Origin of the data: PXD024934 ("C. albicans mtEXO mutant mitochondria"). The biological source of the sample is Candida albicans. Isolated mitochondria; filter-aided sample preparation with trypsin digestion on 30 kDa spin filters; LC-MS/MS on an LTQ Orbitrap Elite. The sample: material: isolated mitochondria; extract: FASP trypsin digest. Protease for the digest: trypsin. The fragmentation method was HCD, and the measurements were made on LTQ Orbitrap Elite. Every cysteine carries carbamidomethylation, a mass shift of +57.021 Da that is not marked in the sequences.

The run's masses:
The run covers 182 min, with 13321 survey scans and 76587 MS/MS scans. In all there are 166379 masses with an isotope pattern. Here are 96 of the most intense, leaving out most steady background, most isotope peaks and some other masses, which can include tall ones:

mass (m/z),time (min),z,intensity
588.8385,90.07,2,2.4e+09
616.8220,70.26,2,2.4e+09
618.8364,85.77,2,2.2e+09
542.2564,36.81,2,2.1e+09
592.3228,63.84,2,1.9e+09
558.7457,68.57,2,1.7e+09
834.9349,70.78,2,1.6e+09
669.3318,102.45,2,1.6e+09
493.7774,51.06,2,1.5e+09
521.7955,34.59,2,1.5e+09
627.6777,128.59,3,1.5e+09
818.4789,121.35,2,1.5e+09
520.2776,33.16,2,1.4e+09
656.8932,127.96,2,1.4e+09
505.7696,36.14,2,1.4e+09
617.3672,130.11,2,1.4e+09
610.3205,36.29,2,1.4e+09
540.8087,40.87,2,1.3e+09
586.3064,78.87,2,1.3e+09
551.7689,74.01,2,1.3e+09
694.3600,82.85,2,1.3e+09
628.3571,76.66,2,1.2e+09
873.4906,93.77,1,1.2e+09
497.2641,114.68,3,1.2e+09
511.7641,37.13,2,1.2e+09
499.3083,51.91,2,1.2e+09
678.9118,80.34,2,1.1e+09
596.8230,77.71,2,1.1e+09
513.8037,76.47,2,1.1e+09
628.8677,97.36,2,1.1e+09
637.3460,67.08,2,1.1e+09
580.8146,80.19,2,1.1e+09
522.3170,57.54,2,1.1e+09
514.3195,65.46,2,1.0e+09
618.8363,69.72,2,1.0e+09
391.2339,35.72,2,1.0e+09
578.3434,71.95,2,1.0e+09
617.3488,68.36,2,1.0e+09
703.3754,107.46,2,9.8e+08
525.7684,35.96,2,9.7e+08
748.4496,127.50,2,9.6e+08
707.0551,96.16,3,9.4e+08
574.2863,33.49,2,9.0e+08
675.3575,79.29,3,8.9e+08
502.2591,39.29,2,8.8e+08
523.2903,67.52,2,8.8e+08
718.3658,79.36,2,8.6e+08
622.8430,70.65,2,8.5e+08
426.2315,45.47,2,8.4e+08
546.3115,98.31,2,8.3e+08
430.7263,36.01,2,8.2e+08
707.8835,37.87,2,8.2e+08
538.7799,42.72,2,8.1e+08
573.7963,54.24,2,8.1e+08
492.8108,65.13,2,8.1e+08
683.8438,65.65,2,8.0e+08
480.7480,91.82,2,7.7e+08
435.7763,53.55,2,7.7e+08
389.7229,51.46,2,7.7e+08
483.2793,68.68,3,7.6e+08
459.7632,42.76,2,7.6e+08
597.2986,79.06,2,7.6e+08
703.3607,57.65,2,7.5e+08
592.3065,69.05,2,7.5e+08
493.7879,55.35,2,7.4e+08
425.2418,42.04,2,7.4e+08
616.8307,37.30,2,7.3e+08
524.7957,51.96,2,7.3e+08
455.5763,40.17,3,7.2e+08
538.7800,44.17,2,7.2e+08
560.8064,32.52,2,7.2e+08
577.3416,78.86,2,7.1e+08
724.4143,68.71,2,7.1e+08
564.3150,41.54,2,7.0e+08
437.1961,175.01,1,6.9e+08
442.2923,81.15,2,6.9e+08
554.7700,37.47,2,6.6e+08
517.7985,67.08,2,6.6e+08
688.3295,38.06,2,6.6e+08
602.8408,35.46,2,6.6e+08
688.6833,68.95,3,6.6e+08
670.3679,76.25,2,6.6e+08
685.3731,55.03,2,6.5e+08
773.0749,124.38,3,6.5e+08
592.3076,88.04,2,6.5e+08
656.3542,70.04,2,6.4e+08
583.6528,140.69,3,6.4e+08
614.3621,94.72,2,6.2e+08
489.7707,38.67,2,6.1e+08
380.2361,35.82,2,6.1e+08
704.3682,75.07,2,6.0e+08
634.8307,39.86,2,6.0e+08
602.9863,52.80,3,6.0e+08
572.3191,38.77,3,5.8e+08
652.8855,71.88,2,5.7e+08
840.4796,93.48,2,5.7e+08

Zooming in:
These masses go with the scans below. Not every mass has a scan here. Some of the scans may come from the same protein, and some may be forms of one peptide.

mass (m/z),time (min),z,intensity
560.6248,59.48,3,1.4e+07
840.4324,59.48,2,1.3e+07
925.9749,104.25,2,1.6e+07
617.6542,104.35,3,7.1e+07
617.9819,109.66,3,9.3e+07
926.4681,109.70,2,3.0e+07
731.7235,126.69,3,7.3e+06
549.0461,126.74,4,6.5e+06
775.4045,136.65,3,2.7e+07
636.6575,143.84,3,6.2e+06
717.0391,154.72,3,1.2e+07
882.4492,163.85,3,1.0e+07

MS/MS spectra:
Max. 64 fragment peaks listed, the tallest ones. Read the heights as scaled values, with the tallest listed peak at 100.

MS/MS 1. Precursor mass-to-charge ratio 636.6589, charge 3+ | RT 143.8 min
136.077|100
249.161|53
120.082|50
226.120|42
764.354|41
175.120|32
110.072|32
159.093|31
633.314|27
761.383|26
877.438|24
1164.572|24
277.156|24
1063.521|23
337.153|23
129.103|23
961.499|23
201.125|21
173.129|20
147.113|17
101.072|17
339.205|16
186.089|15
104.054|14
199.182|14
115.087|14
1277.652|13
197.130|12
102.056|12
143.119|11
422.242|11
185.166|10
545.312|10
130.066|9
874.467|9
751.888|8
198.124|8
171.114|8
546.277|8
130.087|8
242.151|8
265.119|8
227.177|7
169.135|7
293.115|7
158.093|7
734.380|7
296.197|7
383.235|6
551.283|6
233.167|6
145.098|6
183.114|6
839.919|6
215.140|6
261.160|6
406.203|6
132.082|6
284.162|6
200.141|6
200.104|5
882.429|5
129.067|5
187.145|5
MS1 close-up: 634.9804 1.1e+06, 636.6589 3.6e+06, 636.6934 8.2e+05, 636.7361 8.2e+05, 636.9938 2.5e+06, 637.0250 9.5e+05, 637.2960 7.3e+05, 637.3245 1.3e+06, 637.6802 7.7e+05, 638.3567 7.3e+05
Fragment assignments:
101.072	imm Q
102.056	imm E
104.054	imm M
110.072	imm H
120.082	imm F
136.077	imm Y
158.093	y1-NH3
159.093	imm W
175.120	y1
187.145	int(LT-CO)
197.130	int(LT-H2O)
198.124	int(PQ-CO)
215.140	int(LT)
226.120	int(PQ)
242.151	int(QL)
249.161	a2
265.119	int(YE-CO)
277.156	b2
293.115	int(YE)
339.205	int(PQL)
406.203	b3
546.277	y4
633.314	y5
751.888	y12 2+
764.354	y6
877.438	y7
1063.521	y8
1164.572	y9
1277.652	y10
Sequence: IYEPQLTWIMSSFHR
Est. probability: 0.99
Also possible: none
Protein: Uncharacterized protein (CAALFM_C201690WA, Q5ALU6)

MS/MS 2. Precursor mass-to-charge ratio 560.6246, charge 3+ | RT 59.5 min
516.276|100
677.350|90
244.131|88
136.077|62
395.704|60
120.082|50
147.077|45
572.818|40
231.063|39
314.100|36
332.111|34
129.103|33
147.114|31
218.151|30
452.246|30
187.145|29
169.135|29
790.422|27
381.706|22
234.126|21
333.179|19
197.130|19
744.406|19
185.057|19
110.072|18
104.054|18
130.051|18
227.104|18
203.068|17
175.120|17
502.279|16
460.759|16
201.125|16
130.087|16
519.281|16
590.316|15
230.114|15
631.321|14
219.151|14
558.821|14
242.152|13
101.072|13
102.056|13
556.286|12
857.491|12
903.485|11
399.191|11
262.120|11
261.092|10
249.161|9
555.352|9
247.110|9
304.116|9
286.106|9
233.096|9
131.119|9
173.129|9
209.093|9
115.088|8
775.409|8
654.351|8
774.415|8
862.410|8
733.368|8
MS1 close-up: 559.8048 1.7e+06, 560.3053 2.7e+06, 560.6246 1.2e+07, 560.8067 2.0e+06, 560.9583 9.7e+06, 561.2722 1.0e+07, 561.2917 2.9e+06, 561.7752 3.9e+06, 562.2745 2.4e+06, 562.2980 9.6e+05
Fragment assignments:
101.072	imm Q
102.056	imm E
110.072	imm H
130.051	y1-NH3
136.077	imm Y
147.077	y1
227.104	y2-NH3
244.131	y2
395.704	b7 2+
452.246	b8 2+
516.276	b9 2+
556.286	b5
572.818	b10 2+
654.351	b11 2+
903.485	b8
Sequence: NRPTSPHLQIYEPQ
Est. probability: 0.99
Also possible: none
Protein: Uncharacterized protein (CAALFM_C201690WA, Q5ALU6)

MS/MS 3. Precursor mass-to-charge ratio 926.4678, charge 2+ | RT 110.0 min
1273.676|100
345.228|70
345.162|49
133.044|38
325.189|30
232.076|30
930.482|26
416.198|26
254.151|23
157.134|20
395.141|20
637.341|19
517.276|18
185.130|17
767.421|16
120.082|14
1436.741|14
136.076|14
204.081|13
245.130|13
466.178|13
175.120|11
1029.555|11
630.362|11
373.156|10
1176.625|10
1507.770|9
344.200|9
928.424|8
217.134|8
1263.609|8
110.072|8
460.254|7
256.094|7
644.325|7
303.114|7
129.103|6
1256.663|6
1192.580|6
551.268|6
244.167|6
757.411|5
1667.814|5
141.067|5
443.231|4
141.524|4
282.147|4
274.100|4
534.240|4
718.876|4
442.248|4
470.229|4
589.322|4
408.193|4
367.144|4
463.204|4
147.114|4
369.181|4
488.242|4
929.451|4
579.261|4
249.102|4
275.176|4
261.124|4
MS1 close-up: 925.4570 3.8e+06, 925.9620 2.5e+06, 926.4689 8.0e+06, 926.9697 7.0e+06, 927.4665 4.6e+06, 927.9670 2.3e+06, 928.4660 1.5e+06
Fragment assignments:
110.072	imm H
120.082	imm F
133.044	imm C(cam)
136.076	imm Y
157.134	a2
175.120	y1
185.130	b2
204.081	int(CA-CO)
217.134	int(PF-CO)
232.076	int(CA)
245.130	int(PF)
261.124	int(YP)
344.200	int(PFV)
345.162	b3
345.228	y3
395.141	int(CAY)
408.193	int(YPF)
416.198	b4
443.231	y4-NH3
460.254	y4
517.276	y5
551.268	a5
579.261	b5
630.362	y6
637.341	y11 2+
644.325	int(PFVYH)
718.876	y12 2+
757.411	int(PFVYHI)
767.421	y7
930.482	y8
1029.555	y9
1176.625	y10
1256.663	y11-NH3
1273.676	y11
1436.741	y12
1507.770	y13
1667.814	y14
Sequence: AICAYPFVYHIGN[Deamidated]GIR
Est. probability: 0.99
Also possible: none
Protein: Uncharacterized protein (CAALFM_C201690WA, Q5ALU6)

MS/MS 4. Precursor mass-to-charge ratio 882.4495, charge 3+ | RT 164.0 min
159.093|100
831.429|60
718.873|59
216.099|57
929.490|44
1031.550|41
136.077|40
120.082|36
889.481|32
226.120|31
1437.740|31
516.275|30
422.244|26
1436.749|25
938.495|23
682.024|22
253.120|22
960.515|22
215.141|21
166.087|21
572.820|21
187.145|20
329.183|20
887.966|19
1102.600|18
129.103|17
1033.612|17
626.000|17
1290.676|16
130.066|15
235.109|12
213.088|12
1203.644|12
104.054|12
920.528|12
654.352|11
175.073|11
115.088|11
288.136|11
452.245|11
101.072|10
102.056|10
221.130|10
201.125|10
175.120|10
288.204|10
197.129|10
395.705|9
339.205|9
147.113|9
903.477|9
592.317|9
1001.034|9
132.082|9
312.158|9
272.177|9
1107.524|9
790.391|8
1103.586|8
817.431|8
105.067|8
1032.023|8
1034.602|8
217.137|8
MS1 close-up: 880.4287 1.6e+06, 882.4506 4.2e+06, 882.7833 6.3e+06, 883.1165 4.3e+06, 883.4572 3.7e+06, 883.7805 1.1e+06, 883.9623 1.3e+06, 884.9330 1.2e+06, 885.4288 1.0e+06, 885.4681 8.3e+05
Against scan 2, this peptide measures about 965.47 Da heavier. Recurring here: that scan's b7 2+, b8, b8 2+, b9 2+, b10 2+ and b11 2+.
Fragment assignments:
101.072	imm Q
102.056	imm E
104.054	imm M
120.082	imm F
136.077	b2 2+
159.093	imm W
166.087	y1
175.073	int(SS)
187.145	int(LT-CO)
197.129	int(LT-H2O)
215.141	int(LT)
226.120	int(PQ)
235.109	y2-H2O
253.120	y2
288.136	int(TW)
339.205	int(PQL)
395.705	b7 2+
452.245	b8 2+
516.275	b9 2+
572.820	b10 2+
654.352	b11 2+
718.873	b12 2+
790.391	b7
831.429	b14 2+
887.966	b15 2+
903.477	b8
929.490	b16-H2O 2+
938.495	b16 2+
1031.550	b9
1290.676	b11-NH3
1436.749	b12
Sequence: NRPTSPHLQIYEPQLTWIMSSF
Est. probability: 0.99
Also possible: none
Protein: Uncharacterized protein (CAALFM_C201690WA, Q5ALU6)

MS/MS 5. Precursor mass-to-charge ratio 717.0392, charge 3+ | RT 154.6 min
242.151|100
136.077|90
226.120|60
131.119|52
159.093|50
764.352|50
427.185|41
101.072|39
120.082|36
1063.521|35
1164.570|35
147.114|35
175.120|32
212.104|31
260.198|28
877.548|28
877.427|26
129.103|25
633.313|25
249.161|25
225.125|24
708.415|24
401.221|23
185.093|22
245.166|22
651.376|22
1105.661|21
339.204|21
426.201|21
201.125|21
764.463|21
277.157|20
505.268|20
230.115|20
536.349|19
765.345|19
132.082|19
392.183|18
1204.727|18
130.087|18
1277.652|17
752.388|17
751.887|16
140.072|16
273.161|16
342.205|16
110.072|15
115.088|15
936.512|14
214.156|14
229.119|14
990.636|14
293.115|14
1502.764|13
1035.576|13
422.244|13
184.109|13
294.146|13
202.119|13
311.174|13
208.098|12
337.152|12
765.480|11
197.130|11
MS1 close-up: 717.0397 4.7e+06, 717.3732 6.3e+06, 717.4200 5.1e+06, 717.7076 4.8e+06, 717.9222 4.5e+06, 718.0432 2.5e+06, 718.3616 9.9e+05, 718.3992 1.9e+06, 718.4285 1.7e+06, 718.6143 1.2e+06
Against scan 1, the neutral mass is about 241.14 Da heavier. The peaks in common include that scan's y1, y5, y6, y8, y9, y10 and y12 2+.
Fragment assignments:
101.072	imm Q
110.072	imm H
120.082	imm F
136.077	imm Y
159.093	imm W
175.120	y1
214.156	a2
225.125	b2-NH3
242.151	b2
339.204	int(PQL)
401.221	int(LTW)
633.313	y5
751.887	y12 2+
752.388	y12 2+ isotope
764.352	y6
1063.521	y8
1164.570	y9
1277.652	y10
1502.764	y12
Sequence: LQIYEPQLTWIMSSFHR
Est. probability: 0.99
Also possible: none
Protein: Uncharacterized protein (CAALFM_C201690WA, Q5ALU6)

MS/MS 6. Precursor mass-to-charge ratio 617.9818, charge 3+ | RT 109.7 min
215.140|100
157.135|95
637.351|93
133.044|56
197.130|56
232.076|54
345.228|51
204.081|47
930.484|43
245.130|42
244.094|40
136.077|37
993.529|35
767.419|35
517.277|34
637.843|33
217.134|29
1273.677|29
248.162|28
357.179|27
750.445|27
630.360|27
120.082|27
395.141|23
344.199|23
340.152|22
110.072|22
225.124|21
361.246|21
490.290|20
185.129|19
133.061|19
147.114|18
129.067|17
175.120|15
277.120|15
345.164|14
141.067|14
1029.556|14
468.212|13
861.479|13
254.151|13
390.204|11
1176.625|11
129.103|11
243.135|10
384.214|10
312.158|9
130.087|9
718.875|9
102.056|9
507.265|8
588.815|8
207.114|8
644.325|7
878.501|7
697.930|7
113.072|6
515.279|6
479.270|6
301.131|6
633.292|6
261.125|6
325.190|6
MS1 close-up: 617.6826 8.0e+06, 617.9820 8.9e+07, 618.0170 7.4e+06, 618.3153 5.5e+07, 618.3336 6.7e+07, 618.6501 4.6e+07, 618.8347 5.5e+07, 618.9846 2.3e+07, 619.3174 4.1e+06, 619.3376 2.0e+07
The same neutral mass as scan 3, at another charge and at about the same time. Recurring here: scan 3's y5, y6, y7, y8, y9, y10, y11 and y12 2+.
Fragment assignments:
110.072	imm H
120.082	imm F
133.044	imm C(cam)
136.077	imm Y
157.135	a2
175.120	y1
185.129	b2
344.199	int(PFV)
345.164	b3
345.228	y3
384.214	y7 2+
395.141	int(CAY)
507.265	int(YPFV)
515.279	y9 2+
517.277	y5
588.815	y10 2+
630.360	y6
644.325	int(PFVYH)
718.875	y12 2+
767.419	y7
930.484	y8
1029.556	y9
1176.625	y10
1273.677	y11
Sequence: AICAYPFVYHIGN[Deamidated]GIR
Est. probability: 0.98
Also possible: none
Protein: Uncharacterized protein (CAALFM_C201690WA, Q5ALU6)

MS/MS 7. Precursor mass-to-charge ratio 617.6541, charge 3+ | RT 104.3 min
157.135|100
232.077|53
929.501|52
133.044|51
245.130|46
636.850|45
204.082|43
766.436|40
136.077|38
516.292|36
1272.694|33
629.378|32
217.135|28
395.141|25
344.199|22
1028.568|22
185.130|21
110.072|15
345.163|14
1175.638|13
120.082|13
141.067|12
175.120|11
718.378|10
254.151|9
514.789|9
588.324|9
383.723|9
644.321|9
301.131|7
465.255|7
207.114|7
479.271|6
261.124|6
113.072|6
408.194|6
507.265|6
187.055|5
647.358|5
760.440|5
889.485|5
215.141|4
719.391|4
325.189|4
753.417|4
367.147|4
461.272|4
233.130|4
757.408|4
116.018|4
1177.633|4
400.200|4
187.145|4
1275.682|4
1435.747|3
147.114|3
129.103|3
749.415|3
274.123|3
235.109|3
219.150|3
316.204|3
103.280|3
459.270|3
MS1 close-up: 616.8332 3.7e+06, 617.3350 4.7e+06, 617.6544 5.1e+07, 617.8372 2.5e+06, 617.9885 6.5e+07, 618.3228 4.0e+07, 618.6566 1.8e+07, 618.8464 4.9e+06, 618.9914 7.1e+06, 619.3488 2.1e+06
Relative to scan 3, the neutral mass is about 0.98 Da lighter. Shared peaks include that scan's b2, b3 and y1. Shifted by that mass: scan 3's y4 to 459.270, y5 to 516.292, y6 to 629.378, y7 to 766.436, y8 to 929.501.
Fragment assignments:
110.072	imm H
120.082	imm F
133.044	imm C(cam)
136.077	imm Y
157.135	a2
175.120	y1
185.130	b2
204.082	int(CA-CO)
207.114	int(AY-CO)
217.135	int(PF-CO)
232.077	int(CA)
233.130	int(YP-CO)
235.109	int(AY)
245.130	int(PF)
261.124	int(YP)
274.123	int(IC)
301.131	int(YH)
344.199	int(PFV)
345.163	b3
383.723	y7 2+
395.141	int(CAY)
400.200	int(VYH)
408.194	int(YPF)
459.270	y4
465.255	y8 2+
507.265	int(YPFV)
514.789	y9 2+
516.292	y5
588.324	y10 2+
629.378	y6
636.850	y11 2+
644.321	int(PFVYH)
718.378	y12 2+
749.415	y7-NH3
757.408	int(PFVYHI)
766.436	y7
929.501	y8
1028.568	y9
1175.638	y10
1272.694	y11
1435.747	y12
Sequence: AICAYPFVYHIGNGIR
Est. probability: 0.99
Also possible: none
Protein: Uncharacterized protein (CAALFM_C201690WA, Q5ALU6)
Probably co-isolated: ETIELWSNLK, charge 2, m/z 616.83; its peaks: y1 147.114, y4 461.272, y5 647.358, y6 760.440, y7 889.485

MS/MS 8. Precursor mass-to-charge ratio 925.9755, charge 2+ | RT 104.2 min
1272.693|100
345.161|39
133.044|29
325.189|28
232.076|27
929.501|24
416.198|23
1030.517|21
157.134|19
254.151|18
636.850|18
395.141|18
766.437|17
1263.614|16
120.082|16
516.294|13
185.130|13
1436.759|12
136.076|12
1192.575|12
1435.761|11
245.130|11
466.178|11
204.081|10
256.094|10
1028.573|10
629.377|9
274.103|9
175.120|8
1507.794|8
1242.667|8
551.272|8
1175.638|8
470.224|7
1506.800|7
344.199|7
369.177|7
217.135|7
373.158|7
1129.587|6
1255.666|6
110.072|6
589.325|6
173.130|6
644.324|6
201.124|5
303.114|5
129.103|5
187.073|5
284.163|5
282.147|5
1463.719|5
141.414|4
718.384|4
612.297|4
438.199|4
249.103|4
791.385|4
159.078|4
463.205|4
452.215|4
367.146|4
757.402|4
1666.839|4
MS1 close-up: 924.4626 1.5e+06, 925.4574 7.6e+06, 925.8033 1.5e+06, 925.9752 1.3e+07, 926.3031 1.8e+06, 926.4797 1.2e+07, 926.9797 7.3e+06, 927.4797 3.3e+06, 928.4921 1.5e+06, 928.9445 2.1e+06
The same neutral mass as scan 7, at another charge and at about the same time. Shared peaks include that scan's y7, y8, y9, y10, y11, y11 2+, y12 and y12 2+.
Fragment assignments:
110.072	imm H
120.082	imm F
133.044	imm C(cam)
136.076	imm Y
157.134	a2
175.120	y1
185.130	b2
204.081	int(CA-CO)
217.135	int(PF-CO)
232.076	int(CA)
245.130	int(PF)
344.199	int(PFV)
345.161	b3
395.141	int(CAY)
416.198	b4
516.294	y5
629.377	y6
636.850	y11 2+
644.324	int(PFVYH)
718.384	y12 2+
766.437	y7
929.501	y8
1028.573	y9
1175.638	y10
1255.666	y11-NH3
1272.693	y11
1435.761	y12
1436.759	y12 isotope
1506.800	y13
1507.794	y13 isotope
1666.839	y14
Sequence: AICAYPFVYHIGNGIR
Est. probability: 0.99
Also possible: none
Protein: Uncharacterized protein (CAALFM_C201690WA, Q5ALU6)

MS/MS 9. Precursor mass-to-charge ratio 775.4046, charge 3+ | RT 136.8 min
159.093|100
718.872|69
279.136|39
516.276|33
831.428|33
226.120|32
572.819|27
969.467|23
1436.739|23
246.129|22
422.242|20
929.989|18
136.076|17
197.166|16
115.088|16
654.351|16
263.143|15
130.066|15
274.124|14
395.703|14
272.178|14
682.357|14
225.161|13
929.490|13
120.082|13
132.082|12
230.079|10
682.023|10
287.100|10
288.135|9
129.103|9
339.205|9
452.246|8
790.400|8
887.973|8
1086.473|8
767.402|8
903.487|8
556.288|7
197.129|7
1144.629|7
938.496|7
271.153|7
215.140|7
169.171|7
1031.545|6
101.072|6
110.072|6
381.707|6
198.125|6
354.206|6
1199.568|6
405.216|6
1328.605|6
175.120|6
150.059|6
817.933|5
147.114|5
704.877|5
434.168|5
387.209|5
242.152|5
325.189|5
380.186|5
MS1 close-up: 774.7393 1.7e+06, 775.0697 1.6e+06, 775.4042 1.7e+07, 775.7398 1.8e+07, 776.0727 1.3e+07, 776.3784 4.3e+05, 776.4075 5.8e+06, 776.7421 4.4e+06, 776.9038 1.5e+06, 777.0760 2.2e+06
Compared with scan 4, this peptide measures about 321.13 Da lighter. Recurring here: that scan's b9 2+, b10 2+, b11 2+, b12, b12 2+, b14 2+, b15 2+ and b16 2+.
Fragment assignments:
101.072	imm Q
110.072	imm H
136.076	imm Y
150.059	y1
159.093	imm W
197.129	int(LT-H2O)
198.125	int(PQ-CO)
215.140	int(LT)
226.120	int(PQ)
242.152	int(LQ)
263.143	y2
271.153	b2
288.135	int(TW)
339.205	int(PQL)
395.703	b7 2+
405.216	int(QIY)
452.246	b8 2+
516.276	b9 2+
556.288	b5
572.819	b10 2+
654.351	b11 2+
718.872	b12 2+
767.402	b13 2+
790.400	b7
831.428	b14 2+
887.973	b15 2+
903.487	b8
929.490	b16-H2O 2+
929.989	b16-NH3 2+
938.496	b16 2+
1031.545	b9
1144.629	b10
1436.739	b12
Sequence: NRPTSPHLQIYEPQLTWIM
Est. probability: 0.99
Also possible: none
Protein: Uncharacterized protein (CAALFM_C201690WA, Q5ALU6)

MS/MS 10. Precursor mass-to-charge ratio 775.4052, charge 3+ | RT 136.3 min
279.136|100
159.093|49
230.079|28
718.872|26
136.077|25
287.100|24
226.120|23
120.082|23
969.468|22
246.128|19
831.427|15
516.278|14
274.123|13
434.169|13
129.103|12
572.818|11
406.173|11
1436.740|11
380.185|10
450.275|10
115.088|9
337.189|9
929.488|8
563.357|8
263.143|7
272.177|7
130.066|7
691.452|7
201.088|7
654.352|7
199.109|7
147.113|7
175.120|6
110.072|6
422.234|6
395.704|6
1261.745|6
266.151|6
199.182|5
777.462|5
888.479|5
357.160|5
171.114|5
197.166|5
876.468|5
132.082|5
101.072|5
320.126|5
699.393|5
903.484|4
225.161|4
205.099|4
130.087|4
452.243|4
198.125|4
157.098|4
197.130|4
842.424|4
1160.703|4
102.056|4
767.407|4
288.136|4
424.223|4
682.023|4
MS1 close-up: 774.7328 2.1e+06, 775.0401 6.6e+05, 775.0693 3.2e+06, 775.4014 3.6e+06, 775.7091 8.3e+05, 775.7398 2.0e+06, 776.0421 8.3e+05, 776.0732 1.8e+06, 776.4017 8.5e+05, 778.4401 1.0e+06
The same precursor as scan 9. Shared peaks include scan 9's b9 2+, b10 2+, b11 2+, b12, b12 2+, b13 2+, b14 2+ and y2.
Fragment assignments:
101.072	imm Q
102.056	imm E
110.072	imm H
136.077	b2 2+
159.093	imm W
263.143	y2
395.704	b7 2+
452.243	b8 2+
516.278	b9 2+
572.818	b10 2+
654.352	b11 2+
718.872	b12 2+
767.407	b13 2+
831.427	b14 2+
888.479	y7
903.484	b8
929.488	b16-H2O 2+
1436.740	b12
Sequence: NRPTSPHLQIYEPQLTWIM
Est. probability: 0.99
Also possible: none
Protein: Uncharacterized protein (CAALFM_C201690WA, Q5ALU6)

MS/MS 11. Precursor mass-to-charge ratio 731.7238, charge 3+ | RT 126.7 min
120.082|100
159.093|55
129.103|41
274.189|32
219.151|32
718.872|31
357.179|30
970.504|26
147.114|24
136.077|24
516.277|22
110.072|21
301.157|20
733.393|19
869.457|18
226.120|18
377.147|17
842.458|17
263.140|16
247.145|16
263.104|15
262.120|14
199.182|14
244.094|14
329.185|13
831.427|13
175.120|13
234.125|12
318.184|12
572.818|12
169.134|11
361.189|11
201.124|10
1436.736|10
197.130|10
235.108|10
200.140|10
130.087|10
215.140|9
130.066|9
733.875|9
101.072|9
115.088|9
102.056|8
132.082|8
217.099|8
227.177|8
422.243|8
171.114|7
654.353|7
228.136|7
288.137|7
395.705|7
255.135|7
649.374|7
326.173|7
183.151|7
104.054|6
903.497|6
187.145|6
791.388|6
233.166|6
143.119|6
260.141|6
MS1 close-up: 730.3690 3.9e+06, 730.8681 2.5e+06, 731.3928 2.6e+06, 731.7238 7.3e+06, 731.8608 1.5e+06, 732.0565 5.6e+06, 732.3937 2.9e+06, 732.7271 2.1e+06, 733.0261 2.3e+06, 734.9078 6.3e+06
Against scan 9, the neutral mass is about 131.04 Da lighter. The peaks in common include scan 9's b7 2+, b8, b9 2+, b10 2+, b11 2+, b12, b12 2+ and b14 2+.
Fragment assignments:
101.072	imm Q
102.056	imm E
110.072	imm H
136.077	imm Y
159.093	imm W
318.184	y2
395.705	b7 2+
516.277	b9 2+
572.818	b10 2+
654.353	b11 2+
718.872	b12 2+
831.427	b14 2+
869.457	y7-NH3
903.497	b8
1436.736	b12
Sequence: NRPTSPHLQIYEPQLTWI
Est. probability: 0.90
Also possible: none
Protein: Uncharacterized protein (CAALFM_C201690WA, Q5ALU6)

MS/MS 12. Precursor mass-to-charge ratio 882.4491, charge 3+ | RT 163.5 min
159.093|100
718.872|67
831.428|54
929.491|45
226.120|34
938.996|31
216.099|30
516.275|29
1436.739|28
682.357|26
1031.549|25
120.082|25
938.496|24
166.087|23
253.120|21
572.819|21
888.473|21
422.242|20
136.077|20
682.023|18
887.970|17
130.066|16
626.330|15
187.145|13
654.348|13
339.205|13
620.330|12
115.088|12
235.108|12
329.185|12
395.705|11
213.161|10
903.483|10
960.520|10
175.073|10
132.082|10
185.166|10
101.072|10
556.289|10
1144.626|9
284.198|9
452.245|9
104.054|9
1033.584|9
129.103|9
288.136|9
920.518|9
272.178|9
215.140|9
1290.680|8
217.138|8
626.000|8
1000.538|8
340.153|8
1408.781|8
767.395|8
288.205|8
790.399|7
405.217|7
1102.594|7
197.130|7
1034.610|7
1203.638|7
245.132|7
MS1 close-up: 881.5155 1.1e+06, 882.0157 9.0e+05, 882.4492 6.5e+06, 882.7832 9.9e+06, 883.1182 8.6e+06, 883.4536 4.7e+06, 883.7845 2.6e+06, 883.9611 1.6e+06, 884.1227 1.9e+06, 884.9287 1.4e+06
The same precursor as scan 4. The peaks in common include scan 4's b11 2+, b12, b12 2+, b14 2+, b15 2+, b16 2+, y1 and y2.
Fragment assignments:
101.072	imm Q
104.054	imm M
120.082	imm F
136.077	imm Y
159.093	imm W
166.087	y1
175.073	int(SS)
187.145	int(LT-CO)
197.130	int(LT-H2O)
215.140	int(LT)
217.138	int(IM-CO)
226.120	int(PQ)
235.108	y2-H2O
245.132	int(IM)
253.120	y2
288.136	int(TW)
339.205	int(PQL)
340.153	y3
395.705	b7 2+
405.217	int(QIY)
452.245	b8 2+
516.275	b9 2+
556.289	b5
572.819	b10 2+
626.330	int(PQLTW)
654.348	b11 2+
718.872	b12 2+
767.395	b13 2+
790.399	b7
831.428	b14 2+
887.970	b15 2+
888.473	b15 2+ isotope
903.483	b8
929.491	b16-H2O 2+
938.496	b16 2+
938.996	b16 2+ isotope
1031.549	b9
1144.626	b10
1290.680	b11-NH3
1436.739	b12
Sequence: NRPTSPHLQIYEPQLTWIMSSF
Est. probability: 0.99
Also possible: none
Protein: Uncharacterized protein (CAALFM_C201690WA, Q5ALU6)

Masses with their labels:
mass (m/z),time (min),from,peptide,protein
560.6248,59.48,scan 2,NRPTSPHLQIYEPQ,Uncharacterized protein (Q5ALU6)
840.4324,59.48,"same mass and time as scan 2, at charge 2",NRPTSPHLQIYEPQ,Uncharacterized protein (Q5ALU6)
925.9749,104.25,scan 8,AICAYPFVYHIGNGIR,Uncharacterized protein (Q5ALU6)
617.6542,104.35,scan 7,AICAYPFVYHIGNGIR,Uncharacterized protein (Q5ALU6)
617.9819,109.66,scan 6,AICAYPFVYHIGN[Deamidated]GIR,Uncharacterized protein (Q5ALU6)
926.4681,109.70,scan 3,AICAYPFVYHIGN[Deamidated]GIR,Uncharacterized protein (Q5ALU6)
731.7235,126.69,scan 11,NRPTSPHLQIYEPQLTWI,Uncharacterized protein (Q5ALU6)
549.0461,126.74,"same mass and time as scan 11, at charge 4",NRPTSPHLQIYEPQLTWI,Uncharacterized protein (Q5ALU6)
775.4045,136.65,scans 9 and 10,NRPTSPHLQIYEPQLTWIM,Uncharacterized protein (Q5ALU6)
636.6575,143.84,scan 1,IYEPQLTWIMSSFHR,Uncharacterized protein (Q5ALU6)
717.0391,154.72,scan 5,LQIYEPQLTWIMSSFHR,Uncharacterized protein (Q5ALU6)
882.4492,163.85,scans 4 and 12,NRPTSPHLQIYEPQLTWIMSSF,Uncharacterized protein (Q5ALU6)

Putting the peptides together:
- Scans 1, 2, 3, 4, 5, 6, 7, 8, 9, 10, 11 and 12: 7 peptides of Uncharacterized protein (CAALFM_C201690WA, Q5ALU6). These scans cover residues 52-75 and 124-139 of its 176 residues.